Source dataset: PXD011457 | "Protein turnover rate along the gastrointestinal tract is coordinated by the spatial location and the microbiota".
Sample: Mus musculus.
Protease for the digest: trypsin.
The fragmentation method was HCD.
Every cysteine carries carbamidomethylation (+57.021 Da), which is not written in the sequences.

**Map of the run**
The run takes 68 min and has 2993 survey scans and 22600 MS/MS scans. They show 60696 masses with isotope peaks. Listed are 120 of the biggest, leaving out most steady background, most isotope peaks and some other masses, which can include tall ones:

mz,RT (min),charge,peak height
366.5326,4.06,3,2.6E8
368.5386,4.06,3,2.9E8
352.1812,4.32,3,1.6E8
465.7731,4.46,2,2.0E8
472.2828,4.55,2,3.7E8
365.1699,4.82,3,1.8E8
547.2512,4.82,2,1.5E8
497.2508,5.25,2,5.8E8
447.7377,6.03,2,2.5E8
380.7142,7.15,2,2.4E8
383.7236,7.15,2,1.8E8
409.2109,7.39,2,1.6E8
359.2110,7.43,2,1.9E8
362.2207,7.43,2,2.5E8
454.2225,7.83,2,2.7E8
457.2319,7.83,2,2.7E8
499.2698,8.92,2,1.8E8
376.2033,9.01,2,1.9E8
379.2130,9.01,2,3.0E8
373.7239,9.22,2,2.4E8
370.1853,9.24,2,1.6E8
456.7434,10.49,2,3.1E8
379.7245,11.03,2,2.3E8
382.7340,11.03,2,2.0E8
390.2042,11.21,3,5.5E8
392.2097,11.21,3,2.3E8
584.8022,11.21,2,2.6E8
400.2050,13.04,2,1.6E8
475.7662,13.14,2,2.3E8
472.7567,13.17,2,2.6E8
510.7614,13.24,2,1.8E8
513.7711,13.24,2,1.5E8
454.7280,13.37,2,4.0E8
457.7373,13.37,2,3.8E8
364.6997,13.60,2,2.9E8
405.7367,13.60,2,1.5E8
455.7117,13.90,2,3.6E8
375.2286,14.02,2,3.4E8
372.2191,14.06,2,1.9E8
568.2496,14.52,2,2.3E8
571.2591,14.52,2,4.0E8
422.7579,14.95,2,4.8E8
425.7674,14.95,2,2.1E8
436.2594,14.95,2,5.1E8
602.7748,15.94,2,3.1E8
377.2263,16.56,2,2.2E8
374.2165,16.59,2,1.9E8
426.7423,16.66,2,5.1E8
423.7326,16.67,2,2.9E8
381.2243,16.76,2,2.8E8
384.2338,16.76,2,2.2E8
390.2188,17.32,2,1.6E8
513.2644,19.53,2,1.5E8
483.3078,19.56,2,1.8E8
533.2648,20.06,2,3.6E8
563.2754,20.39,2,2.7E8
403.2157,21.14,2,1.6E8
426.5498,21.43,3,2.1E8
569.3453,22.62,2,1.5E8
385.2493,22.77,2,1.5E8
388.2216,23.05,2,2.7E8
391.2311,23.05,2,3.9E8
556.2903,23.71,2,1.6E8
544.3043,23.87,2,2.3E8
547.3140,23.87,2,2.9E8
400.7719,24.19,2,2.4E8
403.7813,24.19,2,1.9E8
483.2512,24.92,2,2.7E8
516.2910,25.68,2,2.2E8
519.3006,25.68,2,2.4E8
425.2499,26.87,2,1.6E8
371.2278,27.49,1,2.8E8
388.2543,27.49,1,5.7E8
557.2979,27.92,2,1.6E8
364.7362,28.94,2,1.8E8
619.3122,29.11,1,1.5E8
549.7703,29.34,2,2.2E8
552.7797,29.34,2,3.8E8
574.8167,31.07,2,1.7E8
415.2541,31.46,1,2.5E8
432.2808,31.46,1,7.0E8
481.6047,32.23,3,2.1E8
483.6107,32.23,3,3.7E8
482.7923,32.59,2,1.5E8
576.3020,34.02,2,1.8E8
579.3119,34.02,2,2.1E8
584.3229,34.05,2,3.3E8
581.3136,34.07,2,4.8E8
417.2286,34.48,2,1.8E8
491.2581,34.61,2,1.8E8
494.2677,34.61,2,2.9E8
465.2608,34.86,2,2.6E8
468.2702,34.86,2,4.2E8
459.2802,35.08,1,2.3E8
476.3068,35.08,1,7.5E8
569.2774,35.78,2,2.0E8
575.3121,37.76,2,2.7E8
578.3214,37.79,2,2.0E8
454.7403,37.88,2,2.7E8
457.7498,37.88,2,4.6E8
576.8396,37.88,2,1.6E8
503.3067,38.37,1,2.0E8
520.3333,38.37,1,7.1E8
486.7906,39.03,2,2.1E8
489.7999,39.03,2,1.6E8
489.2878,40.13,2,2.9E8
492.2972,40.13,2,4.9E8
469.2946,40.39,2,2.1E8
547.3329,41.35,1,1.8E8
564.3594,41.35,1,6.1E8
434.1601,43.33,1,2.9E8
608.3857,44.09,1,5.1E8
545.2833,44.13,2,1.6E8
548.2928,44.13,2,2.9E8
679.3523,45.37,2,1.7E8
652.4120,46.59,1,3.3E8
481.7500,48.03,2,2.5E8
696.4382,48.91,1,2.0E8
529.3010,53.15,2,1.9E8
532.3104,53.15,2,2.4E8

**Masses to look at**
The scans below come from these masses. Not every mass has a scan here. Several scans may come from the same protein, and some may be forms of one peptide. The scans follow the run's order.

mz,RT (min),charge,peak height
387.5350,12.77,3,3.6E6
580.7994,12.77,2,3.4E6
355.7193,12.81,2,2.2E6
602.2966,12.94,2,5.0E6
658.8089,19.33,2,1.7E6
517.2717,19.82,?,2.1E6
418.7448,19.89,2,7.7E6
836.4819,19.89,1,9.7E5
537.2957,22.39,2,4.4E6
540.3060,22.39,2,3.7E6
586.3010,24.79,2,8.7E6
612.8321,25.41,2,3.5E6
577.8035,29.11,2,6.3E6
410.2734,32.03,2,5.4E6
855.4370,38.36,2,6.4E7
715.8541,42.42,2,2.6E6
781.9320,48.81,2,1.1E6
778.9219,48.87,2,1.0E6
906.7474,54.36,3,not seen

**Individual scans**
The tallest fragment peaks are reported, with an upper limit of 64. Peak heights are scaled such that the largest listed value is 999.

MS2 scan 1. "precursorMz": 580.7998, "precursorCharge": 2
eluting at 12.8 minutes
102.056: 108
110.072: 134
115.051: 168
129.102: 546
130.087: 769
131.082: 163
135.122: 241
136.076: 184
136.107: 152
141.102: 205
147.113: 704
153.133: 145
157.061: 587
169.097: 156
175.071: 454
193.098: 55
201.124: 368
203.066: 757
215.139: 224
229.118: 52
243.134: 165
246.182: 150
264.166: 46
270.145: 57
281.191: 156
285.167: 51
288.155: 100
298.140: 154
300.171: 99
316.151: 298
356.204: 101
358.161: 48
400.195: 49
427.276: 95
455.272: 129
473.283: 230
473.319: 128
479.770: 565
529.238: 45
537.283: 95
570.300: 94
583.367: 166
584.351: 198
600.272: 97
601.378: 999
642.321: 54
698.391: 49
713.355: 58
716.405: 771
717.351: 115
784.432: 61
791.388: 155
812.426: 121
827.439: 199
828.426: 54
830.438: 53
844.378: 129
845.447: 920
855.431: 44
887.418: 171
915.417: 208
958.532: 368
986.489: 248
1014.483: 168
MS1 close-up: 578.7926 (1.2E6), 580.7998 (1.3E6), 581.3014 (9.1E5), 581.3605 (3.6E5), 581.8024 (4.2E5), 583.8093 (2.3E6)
Sequences that fit:
#1 SDLEDQRAVK (secure, 99%)
Protein: Ras-related protein Rab-27A (Rab27a, Q9ERI2)
Peak identities: 102.056 imm(E), 129.102 y(1)-H2O, 130.087 y(1)-NH3, 147.113 y(1), 175.071 a(2), 201.124 int DL-CO, 203.066 b(2), 215.139 int LE-CO, 229.118 int DL, 243.134 int LE, 246.182 y(2), 285.167 int QR, 288.155 a(3), 298.140 b(3)-H2O, 316.151 b(3), 356.204 int QRA, 358.161 int DLE, 400.195 int DQR, 455.272 int QRAV, 473.319 y(4), 479.770 y(8)++, 529.238 int EDQR, 537.283 y(9)++, 584.351 y(5)-NH3, 601.378 y(5), 698.391 y(6)-H2O, 716.405 y(6), 827.439 y(7)-H2O, 828.426 y(7)-NH3, 844.378 b(7), 845.447 y(7), 887.418 a(8), 915.417 b(8), 958.532 y(8), 986.489 a(9), 1014.483 b(9)

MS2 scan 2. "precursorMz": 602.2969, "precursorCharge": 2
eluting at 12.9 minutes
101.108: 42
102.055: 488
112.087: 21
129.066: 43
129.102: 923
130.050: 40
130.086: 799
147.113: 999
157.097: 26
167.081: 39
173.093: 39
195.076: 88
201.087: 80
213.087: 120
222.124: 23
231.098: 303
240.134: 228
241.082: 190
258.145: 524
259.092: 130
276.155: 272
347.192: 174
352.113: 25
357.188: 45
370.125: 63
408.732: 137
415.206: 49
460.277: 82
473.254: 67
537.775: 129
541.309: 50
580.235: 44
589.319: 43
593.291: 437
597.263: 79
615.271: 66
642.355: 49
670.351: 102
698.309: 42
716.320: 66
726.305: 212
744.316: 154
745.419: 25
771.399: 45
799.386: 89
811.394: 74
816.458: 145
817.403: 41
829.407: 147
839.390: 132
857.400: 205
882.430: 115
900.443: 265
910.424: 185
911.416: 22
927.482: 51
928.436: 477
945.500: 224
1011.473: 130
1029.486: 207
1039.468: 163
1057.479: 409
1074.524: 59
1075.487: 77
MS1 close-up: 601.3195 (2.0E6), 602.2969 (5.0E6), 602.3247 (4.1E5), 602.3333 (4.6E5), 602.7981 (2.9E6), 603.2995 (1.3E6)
Sequences that fit:
#1 EEEARELAEK (secure, 99%)
Protein: Ras-related protein Rab-27A (Rab27a, Q9ERI2)
Peak identities: 101.108 imm(K), 102.055 a(1), 112.087 imm(R-NH3), 129.102 y(1)-H2O, 130.086 y(1)-NH3, 147.113 y(1), 173.093 int EA-CO, 201.087 int EA, 231.098 a(2), 241.082 b(2)-H2O, 258.145 y(2)-H2O, 259.092 b(2), 276.155 y(2), 347.192 y(3), 357.188 int EAR, 370.125 b(3)-H2O, 408.732 y(7)++, 460.277 y(4), 473.254 y(8)++, 537.775 y(9)++, 589.319 y(5), 593.291 precursor-H2O++, 597.263 b(5)-H2O, 615.271 b(5), 716.320 a(6), 726.305 b(6)-H2O, 744.316 b(6), 745.419 y(6), 816.458 y(7), 829.407 a(7), 839.390 b(7)-H2O, 857.400 b(7), 900.443 a(8), 910.424 b(8)-H2O, 911.416 b(8)-NH3, 927.482 y(8)-H2O, 928.436 b(8), 945.500 y(8), 1029.486 a(9), 1039.468 b(9)-H2O, 1057.479 b(9)

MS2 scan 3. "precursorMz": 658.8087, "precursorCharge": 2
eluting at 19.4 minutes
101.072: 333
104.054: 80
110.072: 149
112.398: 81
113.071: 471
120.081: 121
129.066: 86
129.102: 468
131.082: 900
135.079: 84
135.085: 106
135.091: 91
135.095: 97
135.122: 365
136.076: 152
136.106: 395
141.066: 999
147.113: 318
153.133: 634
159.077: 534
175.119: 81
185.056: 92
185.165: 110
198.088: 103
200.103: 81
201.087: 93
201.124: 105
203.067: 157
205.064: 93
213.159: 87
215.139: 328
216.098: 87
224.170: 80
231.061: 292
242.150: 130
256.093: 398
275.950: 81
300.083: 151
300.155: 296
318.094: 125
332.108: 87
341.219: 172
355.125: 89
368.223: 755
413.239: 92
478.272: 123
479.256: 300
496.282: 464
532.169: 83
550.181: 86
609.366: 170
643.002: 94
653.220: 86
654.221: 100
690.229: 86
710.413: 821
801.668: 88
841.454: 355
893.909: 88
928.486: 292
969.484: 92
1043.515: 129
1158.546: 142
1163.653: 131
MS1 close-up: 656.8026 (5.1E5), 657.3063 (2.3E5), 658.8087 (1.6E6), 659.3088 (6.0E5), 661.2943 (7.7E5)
Sequences that fit:
#1 GTDDSMTLQSQK(+6) (secure, 99%)
Protein: Histone deacetylase complex subunit SAP18 (Sap18, O55128)
Peak identities: 101.072 imm(Q), 104.054 imm(M), 131.082 a(2), 135.122 y(1)-H2O, 136.106 y(1)-NH3, 141.066 b(2)-H2O, 153.133 y(1), 159.077 b(2), 185.056 int DS-H2O, 198.088 int QS-H2O, 203.067 int DS, 215.139 int TL, 216.098 int QS, 231.061 int DD, 242.150 int LQ, 256.093 b(3)-H2O, 300.083 int DDS-H2O, 318.094 int DDS, 332.108 int TDD, 368.223 y(3), 478.272 y(4)-H2O, 479.256 y(4)-NH3, 496.282 y(4), 609.366 y(5), 710.413 y(6), 841.454 y(7), 928.486 y(8), 1043.515 y(9), 1158.546 y(10)

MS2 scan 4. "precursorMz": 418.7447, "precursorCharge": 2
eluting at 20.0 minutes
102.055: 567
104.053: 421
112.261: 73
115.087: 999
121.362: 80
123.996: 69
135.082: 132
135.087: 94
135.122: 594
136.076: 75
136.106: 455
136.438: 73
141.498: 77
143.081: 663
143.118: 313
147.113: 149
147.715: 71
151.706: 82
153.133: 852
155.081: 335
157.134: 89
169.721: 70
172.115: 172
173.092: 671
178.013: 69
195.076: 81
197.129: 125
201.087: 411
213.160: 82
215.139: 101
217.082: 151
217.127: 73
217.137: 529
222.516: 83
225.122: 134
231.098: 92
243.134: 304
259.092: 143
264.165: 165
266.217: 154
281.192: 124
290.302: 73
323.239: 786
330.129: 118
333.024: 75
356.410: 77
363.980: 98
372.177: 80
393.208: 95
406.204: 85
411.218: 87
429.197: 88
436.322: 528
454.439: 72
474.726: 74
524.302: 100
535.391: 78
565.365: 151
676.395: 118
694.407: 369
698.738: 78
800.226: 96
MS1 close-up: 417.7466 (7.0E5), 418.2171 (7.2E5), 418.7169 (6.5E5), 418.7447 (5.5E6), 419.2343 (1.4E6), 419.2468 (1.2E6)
Sequences that fit:
#1 AAEEIGIK(+6) (secure, 99%)
Protein: C-1-tetrahydrofolate synthase, cytoplasmic (Mthfd1, Q922D8)
Peak identities: 102.055 imm(E), 115.087 a(2), 135.122 y(1)-H2O, 136.106 y(1)-NH3, 143.081 b(2), 153.133 y(1), 266.217 y(2), 323.239 y(3), 330.129 int AEE, 372.177 int EEI, 429.197 int EEIG, 436.322 y(4), 565.365 y(5), 676.395 y(6)-H2O, 694.407 y(6)

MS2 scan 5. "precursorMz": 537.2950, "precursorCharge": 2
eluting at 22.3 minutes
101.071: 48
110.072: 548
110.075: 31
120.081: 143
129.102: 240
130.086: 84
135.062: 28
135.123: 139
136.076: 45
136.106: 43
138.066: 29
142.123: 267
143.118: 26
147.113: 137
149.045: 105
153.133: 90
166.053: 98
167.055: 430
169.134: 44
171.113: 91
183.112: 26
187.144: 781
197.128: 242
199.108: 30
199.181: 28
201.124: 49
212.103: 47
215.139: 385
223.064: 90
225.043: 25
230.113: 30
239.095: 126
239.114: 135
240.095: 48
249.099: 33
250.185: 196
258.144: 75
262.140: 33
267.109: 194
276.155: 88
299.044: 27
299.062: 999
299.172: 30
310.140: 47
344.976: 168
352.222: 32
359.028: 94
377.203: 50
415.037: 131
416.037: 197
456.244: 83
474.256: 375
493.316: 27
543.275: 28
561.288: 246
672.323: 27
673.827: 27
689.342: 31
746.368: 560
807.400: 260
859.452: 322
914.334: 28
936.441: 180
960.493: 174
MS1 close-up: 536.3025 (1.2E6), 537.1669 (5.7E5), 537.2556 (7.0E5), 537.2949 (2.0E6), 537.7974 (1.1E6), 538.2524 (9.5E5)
Sequences that fit:
#1 ITIGQSPTEK (secure, 99%)
Protein: C-1-tetrahydrofolate synthase, cytoplasmic (Mthfd1, Q922D8)
Peak identities: 101.071 imm(Q), 129.102 y(1)-H2O, 130.086 y(1)-NH3, 147.113 y(1), 187.144 a(2), 197.128 b(2)-H2O, 215.139 b(2), 258.144 y(2)-H2O, 276.155 y(2), 299.172 int IGQ, 377.203 y(3), 456.244 y(4)-H2O, 474.256 y(4), 543.275 y(5)-H2O, 561.288 y(5), 672.323 y(6)-NH3, 689.342 y(6), 746.368 y(7), 859.452 y(8), 960.493 y(9)

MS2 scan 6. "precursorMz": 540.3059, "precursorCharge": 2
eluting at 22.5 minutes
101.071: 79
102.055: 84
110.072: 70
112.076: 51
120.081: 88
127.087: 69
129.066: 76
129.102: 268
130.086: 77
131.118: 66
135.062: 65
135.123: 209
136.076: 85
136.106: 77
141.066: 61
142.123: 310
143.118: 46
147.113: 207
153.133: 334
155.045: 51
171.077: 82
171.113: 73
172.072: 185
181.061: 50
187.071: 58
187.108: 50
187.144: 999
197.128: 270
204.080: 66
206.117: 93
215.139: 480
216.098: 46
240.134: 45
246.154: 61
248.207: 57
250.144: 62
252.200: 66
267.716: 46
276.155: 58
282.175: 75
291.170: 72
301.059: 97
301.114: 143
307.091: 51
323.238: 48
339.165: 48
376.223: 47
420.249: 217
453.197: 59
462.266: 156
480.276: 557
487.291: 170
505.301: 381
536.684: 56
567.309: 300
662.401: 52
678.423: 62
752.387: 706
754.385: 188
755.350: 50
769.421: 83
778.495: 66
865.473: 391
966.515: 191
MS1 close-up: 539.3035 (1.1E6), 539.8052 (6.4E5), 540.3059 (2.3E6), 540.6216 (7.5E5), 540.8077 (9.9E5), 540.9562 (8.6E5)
Against scan 5, this peptide measures about 6.02 Da heavier. The peaks in common include scan 5's b(2). Shifted by that mass: scan 5's y(1) to 153.133, y(2) to 282.175, y(4) to 480.276, y(5) to 567.309, y(7) to 752.387.
Sequences that fit:
#1 ITIGQSPTEK(+6) (secure, 99%)
Protein: C-1-tetrahydrofolate synthase, cytoplasmic (Mthfd1, Q922D8)
Peak identities: 101.071 imm(Q), 102.055 imm(E), 135.123 y(1)-H2O, 136.106 y(1)-NH3, 143.118 int IG-CO, 153.133 y(1), 171.113 int IG, 187.144 a(2), 197.128 b(2)-H2O, 215.139 b(2), 216.098 int QS, 282.175 y(2), 462.266 y(4)-H2O, 480.276 y(4), 567.309 y(5), 752.387 y(7), 865.473 y(8), 966.515 y(9)

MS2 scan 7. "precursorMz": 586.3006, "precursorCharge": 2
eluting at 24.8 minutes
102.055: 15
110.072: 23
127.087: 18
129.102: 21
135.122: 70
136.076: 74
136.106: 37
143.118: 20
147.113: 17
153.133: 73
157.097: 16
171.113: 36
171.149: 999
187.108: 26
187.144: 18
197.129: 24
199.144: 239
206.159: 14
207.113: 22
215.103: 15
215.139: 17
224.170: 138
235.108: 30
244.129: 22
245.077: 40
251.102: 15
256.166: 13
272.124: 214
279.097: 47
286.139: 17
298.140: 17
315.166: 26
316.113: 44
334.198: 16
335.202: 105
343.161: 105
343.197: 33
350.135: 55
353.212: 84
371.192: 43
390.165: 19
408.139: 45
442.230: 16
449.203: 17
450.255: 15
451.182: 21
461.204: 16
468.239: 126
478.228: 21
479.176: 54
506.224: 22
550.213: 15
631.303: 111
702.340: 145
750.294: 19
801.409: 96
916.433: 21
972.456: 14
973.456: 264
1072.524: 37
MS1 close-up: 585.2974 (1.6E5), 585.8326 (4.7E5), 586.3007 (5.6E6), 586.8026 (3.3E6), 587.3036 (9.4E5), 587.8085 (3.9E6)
Sequences that fit:
#1 VVGDVAYDEAK(+6) (secure, 99%)
Protein: C-1-tetrahydrofolate synthase, cytoplasmic (Mthfd1, Q922D8)
Peak identities: 102.055 imm(E), 129.102 int VG-CO, 135.122 y(1)-H2O, 136.076 imm(Y), 136.106 y(1)-NH3, 143.118 int VA-CO, 153.133 y(1), 157.097 int VG, 171.113 int VA, 171.149 a(2), 187.108 int DV-CO, 199.144 b(2), 206.159 y(2)-H2O, 207.113 int AY-CO, 215.103 int DV, 224.170 y(2), 235.108 int AY, 245.077 int DE, 251.102 int YD-CO, 256.166 b(3), 272.124 int VGD, 279.097 int YD, 286.139 int DVA, 316.113 int DEA, 335.202 y(3)-H2O, 343.161 y(6)-NH3++, 343.197 a(4), 350.135 int AYD, 353.212 y(3), 371.192 b(4), 408.139 int YDE, 449.203 int DVAY, 468.239 y(4), 478.228 y(9)-H2O++, 479.176 int AYDE, 631.303 y(5), 702.340 y(6), 801.409 y(7), 916.433 y(8), 973.456 y(9), 1072.524 y(10)

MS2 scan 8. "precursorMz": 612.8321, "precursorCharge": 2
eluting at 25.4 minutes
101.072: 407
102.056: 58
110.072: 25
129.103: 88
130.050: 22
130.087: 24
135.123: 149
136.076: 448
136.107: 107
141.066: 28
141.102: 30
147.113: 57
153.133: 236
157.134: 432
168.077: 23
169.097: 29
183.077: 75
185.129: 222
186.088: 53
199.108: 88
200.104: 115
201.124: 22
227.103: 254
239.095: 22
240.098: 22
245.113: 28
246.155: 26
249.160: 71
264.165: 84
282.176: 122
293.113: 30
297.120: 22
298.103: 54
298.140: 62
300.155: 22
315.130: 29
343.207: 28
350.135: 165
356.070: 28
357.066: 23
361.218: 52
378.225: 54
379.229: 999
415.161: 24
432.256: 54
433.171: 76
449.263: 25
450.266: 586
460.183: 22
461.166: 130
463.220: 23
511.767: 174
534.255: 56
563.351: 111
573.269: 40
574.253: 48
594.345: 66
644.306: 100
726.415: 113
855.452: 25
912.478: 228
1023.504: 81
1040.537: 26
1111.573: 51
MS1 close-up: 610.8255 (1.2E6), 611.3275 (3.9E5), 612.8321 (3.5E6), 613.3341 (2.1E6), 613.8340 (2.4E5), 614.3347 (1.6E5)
Sequences that fit:
#1 LAQGEYIAPEK(+6) (secure, 99%)
Protein: Long-chain-fatty-acid--CoA ligase 5 (Acsl5, Q8JZR0) (or a close relative)
Peak identities: 101.072 imm(Q), 102.056 imm(E), 135.123 y(1)-H2O, 136.076 imm(Y), 136.107 y(1)-NH3, 141.102 int AP-CO, 153.133 y(1), 157.134 a(2), 169.097 int AP, 185.129 b(2), 186.088 int QG, 199.108 int PE-CO, 200.104 int AQ, 227.103 int PE, 264.165 y(2)-H2O, 282.176 y(2), 293.113 int EY, 297.120 int QGE-H2O, 298.140 int APE, 315.130 int QGE, 350.135 int GEY, 361.218 y(3)-H2O, 379.229 y(3), 432.256 y(4)-H2O, 450.266 y(4), 463.220 int GEYI, 511.767 y(9)-H2O++, 563.351 y(5), 644.306 b(6)-H2O, 726.415 y(6), 855.452 y(7), 912.478 y(8), 1023.504 y(9)-NH3, 1040.537 y(9), 1111.573 y(10)

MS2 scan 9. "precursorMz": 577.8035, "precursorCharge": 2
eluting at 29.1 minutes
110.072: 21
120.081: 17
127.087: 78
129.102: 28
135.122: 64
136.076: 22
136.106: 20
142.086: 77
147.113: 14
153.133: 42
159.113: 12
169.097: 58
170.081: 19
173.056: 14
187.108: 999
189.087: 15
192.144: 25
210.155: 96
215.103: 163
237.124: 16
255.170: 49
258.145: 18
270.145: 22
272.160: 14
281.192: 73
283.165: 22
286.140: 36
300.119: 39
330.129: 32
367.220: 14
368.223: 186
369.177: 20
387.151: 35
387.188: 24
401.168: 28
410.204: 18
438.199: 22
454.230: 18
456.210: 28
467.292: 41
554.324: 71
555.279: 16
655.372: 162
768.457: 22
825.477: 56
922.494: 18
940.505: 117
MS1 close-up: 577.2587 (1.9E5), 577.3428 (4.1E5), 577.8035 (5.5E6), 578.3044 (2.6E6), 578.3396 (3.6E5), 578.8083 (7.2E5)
Sequences that fit:
#1 DVDGLTSVSAGK(+6) (secure, 99%)
Protein: C-1-tetrahydrofolate synthase, cytoplasmic (Mthfd1, Q922D8)
Peak identities: 135.122 y(1)-H2O, 136.106 y(1)-NH3, 153.133 y(1), 173.056 int DG, 187.108 a(2), 189.087 int TS, 192.144 y(2)-H2O, 210.155 y(2), 215.103 b(2), 258.145 int VSA, 272.160 int GLT, 281.192 y(3), 286.140 int DGL, 330.129 b(3), 368.223 y(4), 387.151 b(4), 387.188 int DGLT, 467.292 y(5), 554.324 y(6), 655.372 y(7), 768.457 y(8), 825.477 y(9), 922.494 y(10)-H2O, 940.505 y(10)

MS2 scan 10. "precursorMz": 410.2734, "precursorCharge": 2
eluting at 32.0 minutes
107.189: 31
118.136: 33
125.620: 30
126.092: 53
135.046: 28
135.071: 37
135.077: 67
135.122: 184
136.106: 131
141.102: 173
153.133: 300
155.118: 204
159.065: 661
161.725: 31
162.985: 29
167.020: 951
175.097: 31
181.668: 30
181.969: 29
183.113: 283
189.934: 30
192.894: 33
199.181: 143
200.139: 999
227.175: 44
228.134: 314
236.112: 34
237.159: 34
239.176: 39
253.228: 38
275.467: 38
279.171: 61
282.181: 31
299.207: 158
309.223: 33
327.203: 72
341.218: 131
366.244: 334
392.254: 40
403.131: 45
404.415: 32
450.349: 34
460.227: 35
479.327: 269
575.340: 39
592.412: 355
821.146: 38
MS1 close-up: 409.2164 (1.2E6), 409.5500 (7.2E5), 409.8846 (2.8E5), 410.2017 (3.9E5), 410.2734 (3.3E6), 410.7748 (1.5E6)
Sequences that fit:
#1 NIILGGVK(+6) (secure, 99%)
Protein: Ubiquitin-like modifier-activating enzyme 1 (Uba1, Q02053) (or a close relative)
Peak identities: 135.122 y(1)-H2O, 136.106 y(1)-NH3, 153.133 y(1), 199.181 int II-CO, 200.139 a(2), 227.175 int II, 228.134 b(2), 309.223 y(3), 327.203 int LGGV, 341.218 b(3), 366.244 y(4), 479.327 y(5), 592.412 y(6)

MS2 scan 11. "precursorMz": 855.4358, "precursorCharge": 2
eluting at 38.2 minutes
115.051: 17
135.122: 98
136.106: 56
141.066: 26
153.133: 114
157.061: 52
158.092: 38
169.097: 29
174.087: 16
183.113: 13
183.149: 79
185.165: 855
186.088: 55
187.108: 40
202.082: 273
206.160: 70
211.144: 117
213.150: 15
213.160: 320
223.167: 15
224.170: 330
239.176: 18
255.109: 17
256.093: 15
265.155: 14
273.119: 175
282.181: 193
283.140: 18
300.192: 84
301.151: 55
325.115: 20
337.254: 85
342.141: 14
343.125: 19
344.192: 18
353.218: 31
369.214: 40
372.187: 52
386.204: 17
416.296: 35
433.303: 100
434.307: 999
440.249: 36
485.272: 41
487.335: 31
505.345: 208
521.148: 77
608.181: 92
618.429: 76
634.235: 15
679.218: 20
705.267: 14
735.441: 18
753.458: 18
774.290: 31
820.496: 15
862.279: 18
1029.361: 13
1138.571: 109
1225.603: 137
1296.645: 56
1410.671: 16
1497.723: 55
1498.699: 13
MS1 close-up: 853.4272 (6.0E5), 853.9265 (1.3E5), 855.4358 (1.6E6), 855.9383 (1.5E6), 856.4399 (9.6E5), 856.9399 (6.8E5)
Sequences that fit: none found

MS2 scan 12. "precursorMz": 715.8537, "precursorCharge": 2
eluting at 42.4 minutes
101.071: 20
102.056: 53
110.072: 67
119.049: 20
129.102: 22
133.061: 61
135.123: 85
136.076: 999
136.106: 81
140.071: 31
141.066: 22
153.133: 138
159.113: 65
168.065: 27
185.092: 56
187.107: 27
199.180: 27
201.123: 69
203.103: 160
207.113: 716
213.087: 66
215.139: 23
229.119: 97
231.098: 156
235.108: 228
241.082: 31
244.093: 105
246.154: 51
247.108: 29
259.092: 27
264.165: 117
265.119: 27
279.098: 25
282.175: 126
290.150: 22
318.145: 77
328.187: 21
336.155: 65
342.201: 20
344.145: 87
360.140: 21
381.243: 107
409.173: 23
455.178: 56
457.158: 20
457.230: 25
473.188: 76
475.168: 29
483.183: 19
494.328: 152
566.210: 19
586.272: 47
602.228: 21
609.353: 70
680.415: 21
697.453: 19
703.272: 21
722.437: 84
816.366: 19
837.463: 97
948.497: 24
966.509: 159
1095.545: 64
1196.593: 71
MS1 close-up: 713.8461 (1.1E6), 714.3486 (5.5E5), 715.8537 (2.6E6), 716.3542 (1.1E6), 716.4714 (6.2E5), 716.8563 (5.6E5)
Sequences that fit:
#1 AYTEEDLDLVEK(+6) (secure, 99%)
Protein: C-1-tetrahydrofolate synthase, cytoplasmic (Mthfd1, Q922D8)
Peak identities: 102.056 imm(E), 135.123 y(1)-H2O, 136.076 imm(Y), 136.106 y(1)-NH3, 153.133 y(1), 201.123 int DL-CO, 203.103 int TE-CO, 207.113 a(2), 213.087 int TE-H2O, 229.119 int DL, 231.098 int TE, 235.108 b(2), 241.082 int EE-H2O, 247.108 int YT-H2O, 259.092 int EE, 264.165 y(2)-H2O, 265.119 int YT, 282.175 y(2), 318.145 b(3)-H2O, 328.187 int DLV, 336.155 b(3), 342.201 int LDL, 344.145 int DLD, 360.140 int TEE, 381.243 y(3), 457.230 int DLDL, 473.188 int EDLD, 475.168 int TEED, 494.328 y(4), 609.353 y(5), 722.437 y(6), 837.463 y(7), 948.497 y(8)-H2O, 966.509 y(8), 1095.545 y(9), 1196.593 y(10)

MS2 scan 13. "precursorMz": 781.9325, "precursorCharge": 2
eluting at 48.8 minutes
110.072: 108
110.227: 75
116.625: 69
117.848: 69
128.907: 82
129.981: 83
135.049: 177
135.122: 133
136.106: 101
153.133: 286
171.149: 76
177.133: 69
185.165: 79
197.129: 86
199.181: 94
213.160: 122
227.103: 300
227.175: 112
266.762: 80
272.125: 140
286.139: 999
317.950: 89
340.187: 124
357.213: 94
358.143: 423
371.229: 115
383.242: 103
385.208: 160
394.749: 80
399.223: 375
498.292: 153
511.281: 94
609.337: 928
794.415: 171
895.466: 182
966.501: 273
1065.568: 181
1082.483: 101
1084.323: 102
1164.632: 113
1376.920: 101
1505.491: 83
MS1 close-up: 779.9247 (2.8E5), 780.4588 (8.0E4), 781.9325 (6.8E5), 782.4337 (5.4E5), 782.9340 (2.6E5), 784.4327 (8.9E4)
Sequences that fit:
#1 GDILVVATGQPEMVK(+6) (secure, 99%)
Protein: C-1-tetrahydrofolate synthase, cytoplasmic (Mthfd1, Q922D8)
Peak identities: 135.122 y(1)-H2O, 136.106 y(1)-NH3, 153.133 y(1), 185.165 int LV-CO, 199.181 int IL-CO, 213.160 int LV, 227.103 int PE, 227.175 int IL, 286.139 b(3), 358.143 int PEM, 371.229 a(4), 383.242 y(3), 399.223 b(4), 498.292 b(5), 609.337 y(5), 794.415 y(7), 895.466 y(8), 966.501 y(9), 1065.568 y(10), 1164.632 y(11)

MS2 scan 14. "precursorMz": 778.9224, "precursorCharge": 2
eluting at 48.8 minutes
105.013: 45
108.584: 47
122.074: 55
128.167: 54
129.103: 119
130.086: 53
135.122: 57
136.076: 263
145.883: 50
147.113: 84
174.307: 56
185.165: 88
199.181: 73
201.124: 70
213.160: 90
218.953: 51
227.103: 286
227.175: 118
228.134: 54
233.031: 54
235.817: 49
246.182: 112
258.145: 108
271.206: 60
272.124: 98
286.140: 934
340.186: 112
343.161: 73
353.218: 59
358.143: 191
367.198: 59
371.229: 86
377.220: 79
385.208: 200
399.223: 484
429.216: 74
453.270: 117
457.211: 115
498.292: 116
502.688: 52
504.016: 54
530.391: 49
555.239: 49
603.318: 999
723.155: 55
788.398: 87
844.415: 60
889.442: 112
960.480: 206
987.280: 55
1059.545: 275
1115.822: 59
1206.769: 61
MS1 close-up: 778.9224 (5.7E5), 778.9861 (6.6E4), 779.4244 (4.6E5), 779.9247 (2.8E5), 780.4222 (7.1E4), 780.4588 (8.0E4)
Relative to scan 13, the neutral mass is about 6.02 Da lighter. Shared peaks include that scan's b(3), b(4) and b(5). Moved by the same mass: that scan's y(1) to 147.113, y(3) to 377.220, y(5) to 603.318, y(7) to 788.398, y(8) to 889.442.
Sequences that fit:
#1 GDILVVATGQPEMVK (secure, 99%)
Protein: C-1-tetrahydrofolate synthase, cytoplasmic (Mthfd1, Q922D8)
Peak identities: 129.103 y(1)-H2O, 130.086 y(1)-NH3, 147.113 y(1), 185.165 int LV-CO, 199.181 int IL-CO, 213.160 int LV, 227.103 int PE, 227.175 int IL, 246.182 y(2), 258.145 a(3), 286.140 b(3), 358.143 int PEM, 371.229 a(4), 377.220 y(3), 399.223 b(4), 457.211 int PEMV, 498.292 b(5), 603.318 y(5), 788.398 y(7), 889.442 y(8), 960.480 y(9), 1059.545 y(10)

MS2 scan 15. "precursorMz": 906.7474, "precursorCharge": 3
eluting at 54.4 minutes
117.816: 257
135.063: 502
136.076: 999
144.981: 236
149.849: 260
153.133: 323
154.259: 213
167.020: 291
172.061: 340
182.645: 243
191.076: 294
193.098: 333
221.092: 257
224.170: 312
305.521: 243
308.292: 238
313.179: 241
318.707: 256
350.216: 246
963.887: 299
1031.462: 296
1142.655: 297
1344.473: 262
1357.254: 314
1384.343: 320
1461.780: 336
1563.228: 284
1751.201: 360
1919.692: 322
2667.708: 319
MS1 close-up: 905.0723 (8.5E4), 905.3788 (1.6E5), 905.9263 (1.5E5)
Sequences that fit: unidentified

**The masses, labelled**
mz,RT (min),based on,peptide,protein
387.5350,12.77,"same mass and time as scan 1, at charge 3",SDLEDQRAVK,Rab27a
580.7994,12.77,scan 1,SDLEDQRAVK,Rab27a
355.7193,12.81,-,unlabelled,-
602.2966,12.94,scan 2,EEEARELAEK,Rab27a
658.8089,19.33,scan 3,GTDDSMTLQSQK(+6),Sap18
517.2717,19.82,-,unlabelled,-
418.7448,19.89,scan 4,AAEEIGIK(+6),Mthfd1
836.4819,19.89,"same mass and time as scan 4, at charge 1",AAEEIGIK(+6),Mthfd1
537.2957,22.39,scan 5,ITIGQSPTEK,Mthfd1
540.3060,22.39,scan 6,ITIGQSPTEK(+6),Mthfd1
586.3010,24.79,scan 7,VVGDVAYDEAK(+6),Mthfd1
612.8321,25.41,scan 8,LAQGEYIAPEK(+6),Acsl5 (or a close relative)
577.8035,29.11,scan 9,DVDGLTSVSAGK(+6),Mthfd1
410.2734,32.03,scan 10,NIILGGVK(+6),Uba1 (or a close relative)
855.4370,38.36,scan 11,unlabelled,-
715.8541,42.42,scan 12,AYTEEDLDLVEK(+6),Mthfd1
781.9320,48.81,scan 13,GDILVVATGQPEMVK(+6),Mthfd1
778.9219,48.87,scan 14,GDILVVATGQPEMVK,Mthfd1
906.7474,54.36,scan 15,unlabelled,-

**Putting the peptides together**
- Scans 1 and 2: 2 peptides of Ras-related protein Rab-27A (Rab27a, Q9ERI2). These scans cover residues 135-154 of its 221 residues.
- Scans 4, 5, 6, 7, 9, 12, 13 and 14: 6 peptides of C-1-tetrahydrofolate synthase, cytoplasmic (Mthfd1, Q922D8). These scans cover residues 59-66, 123-134, 209-223, 252-262, 544-553 and 722-733 of its 935 residues.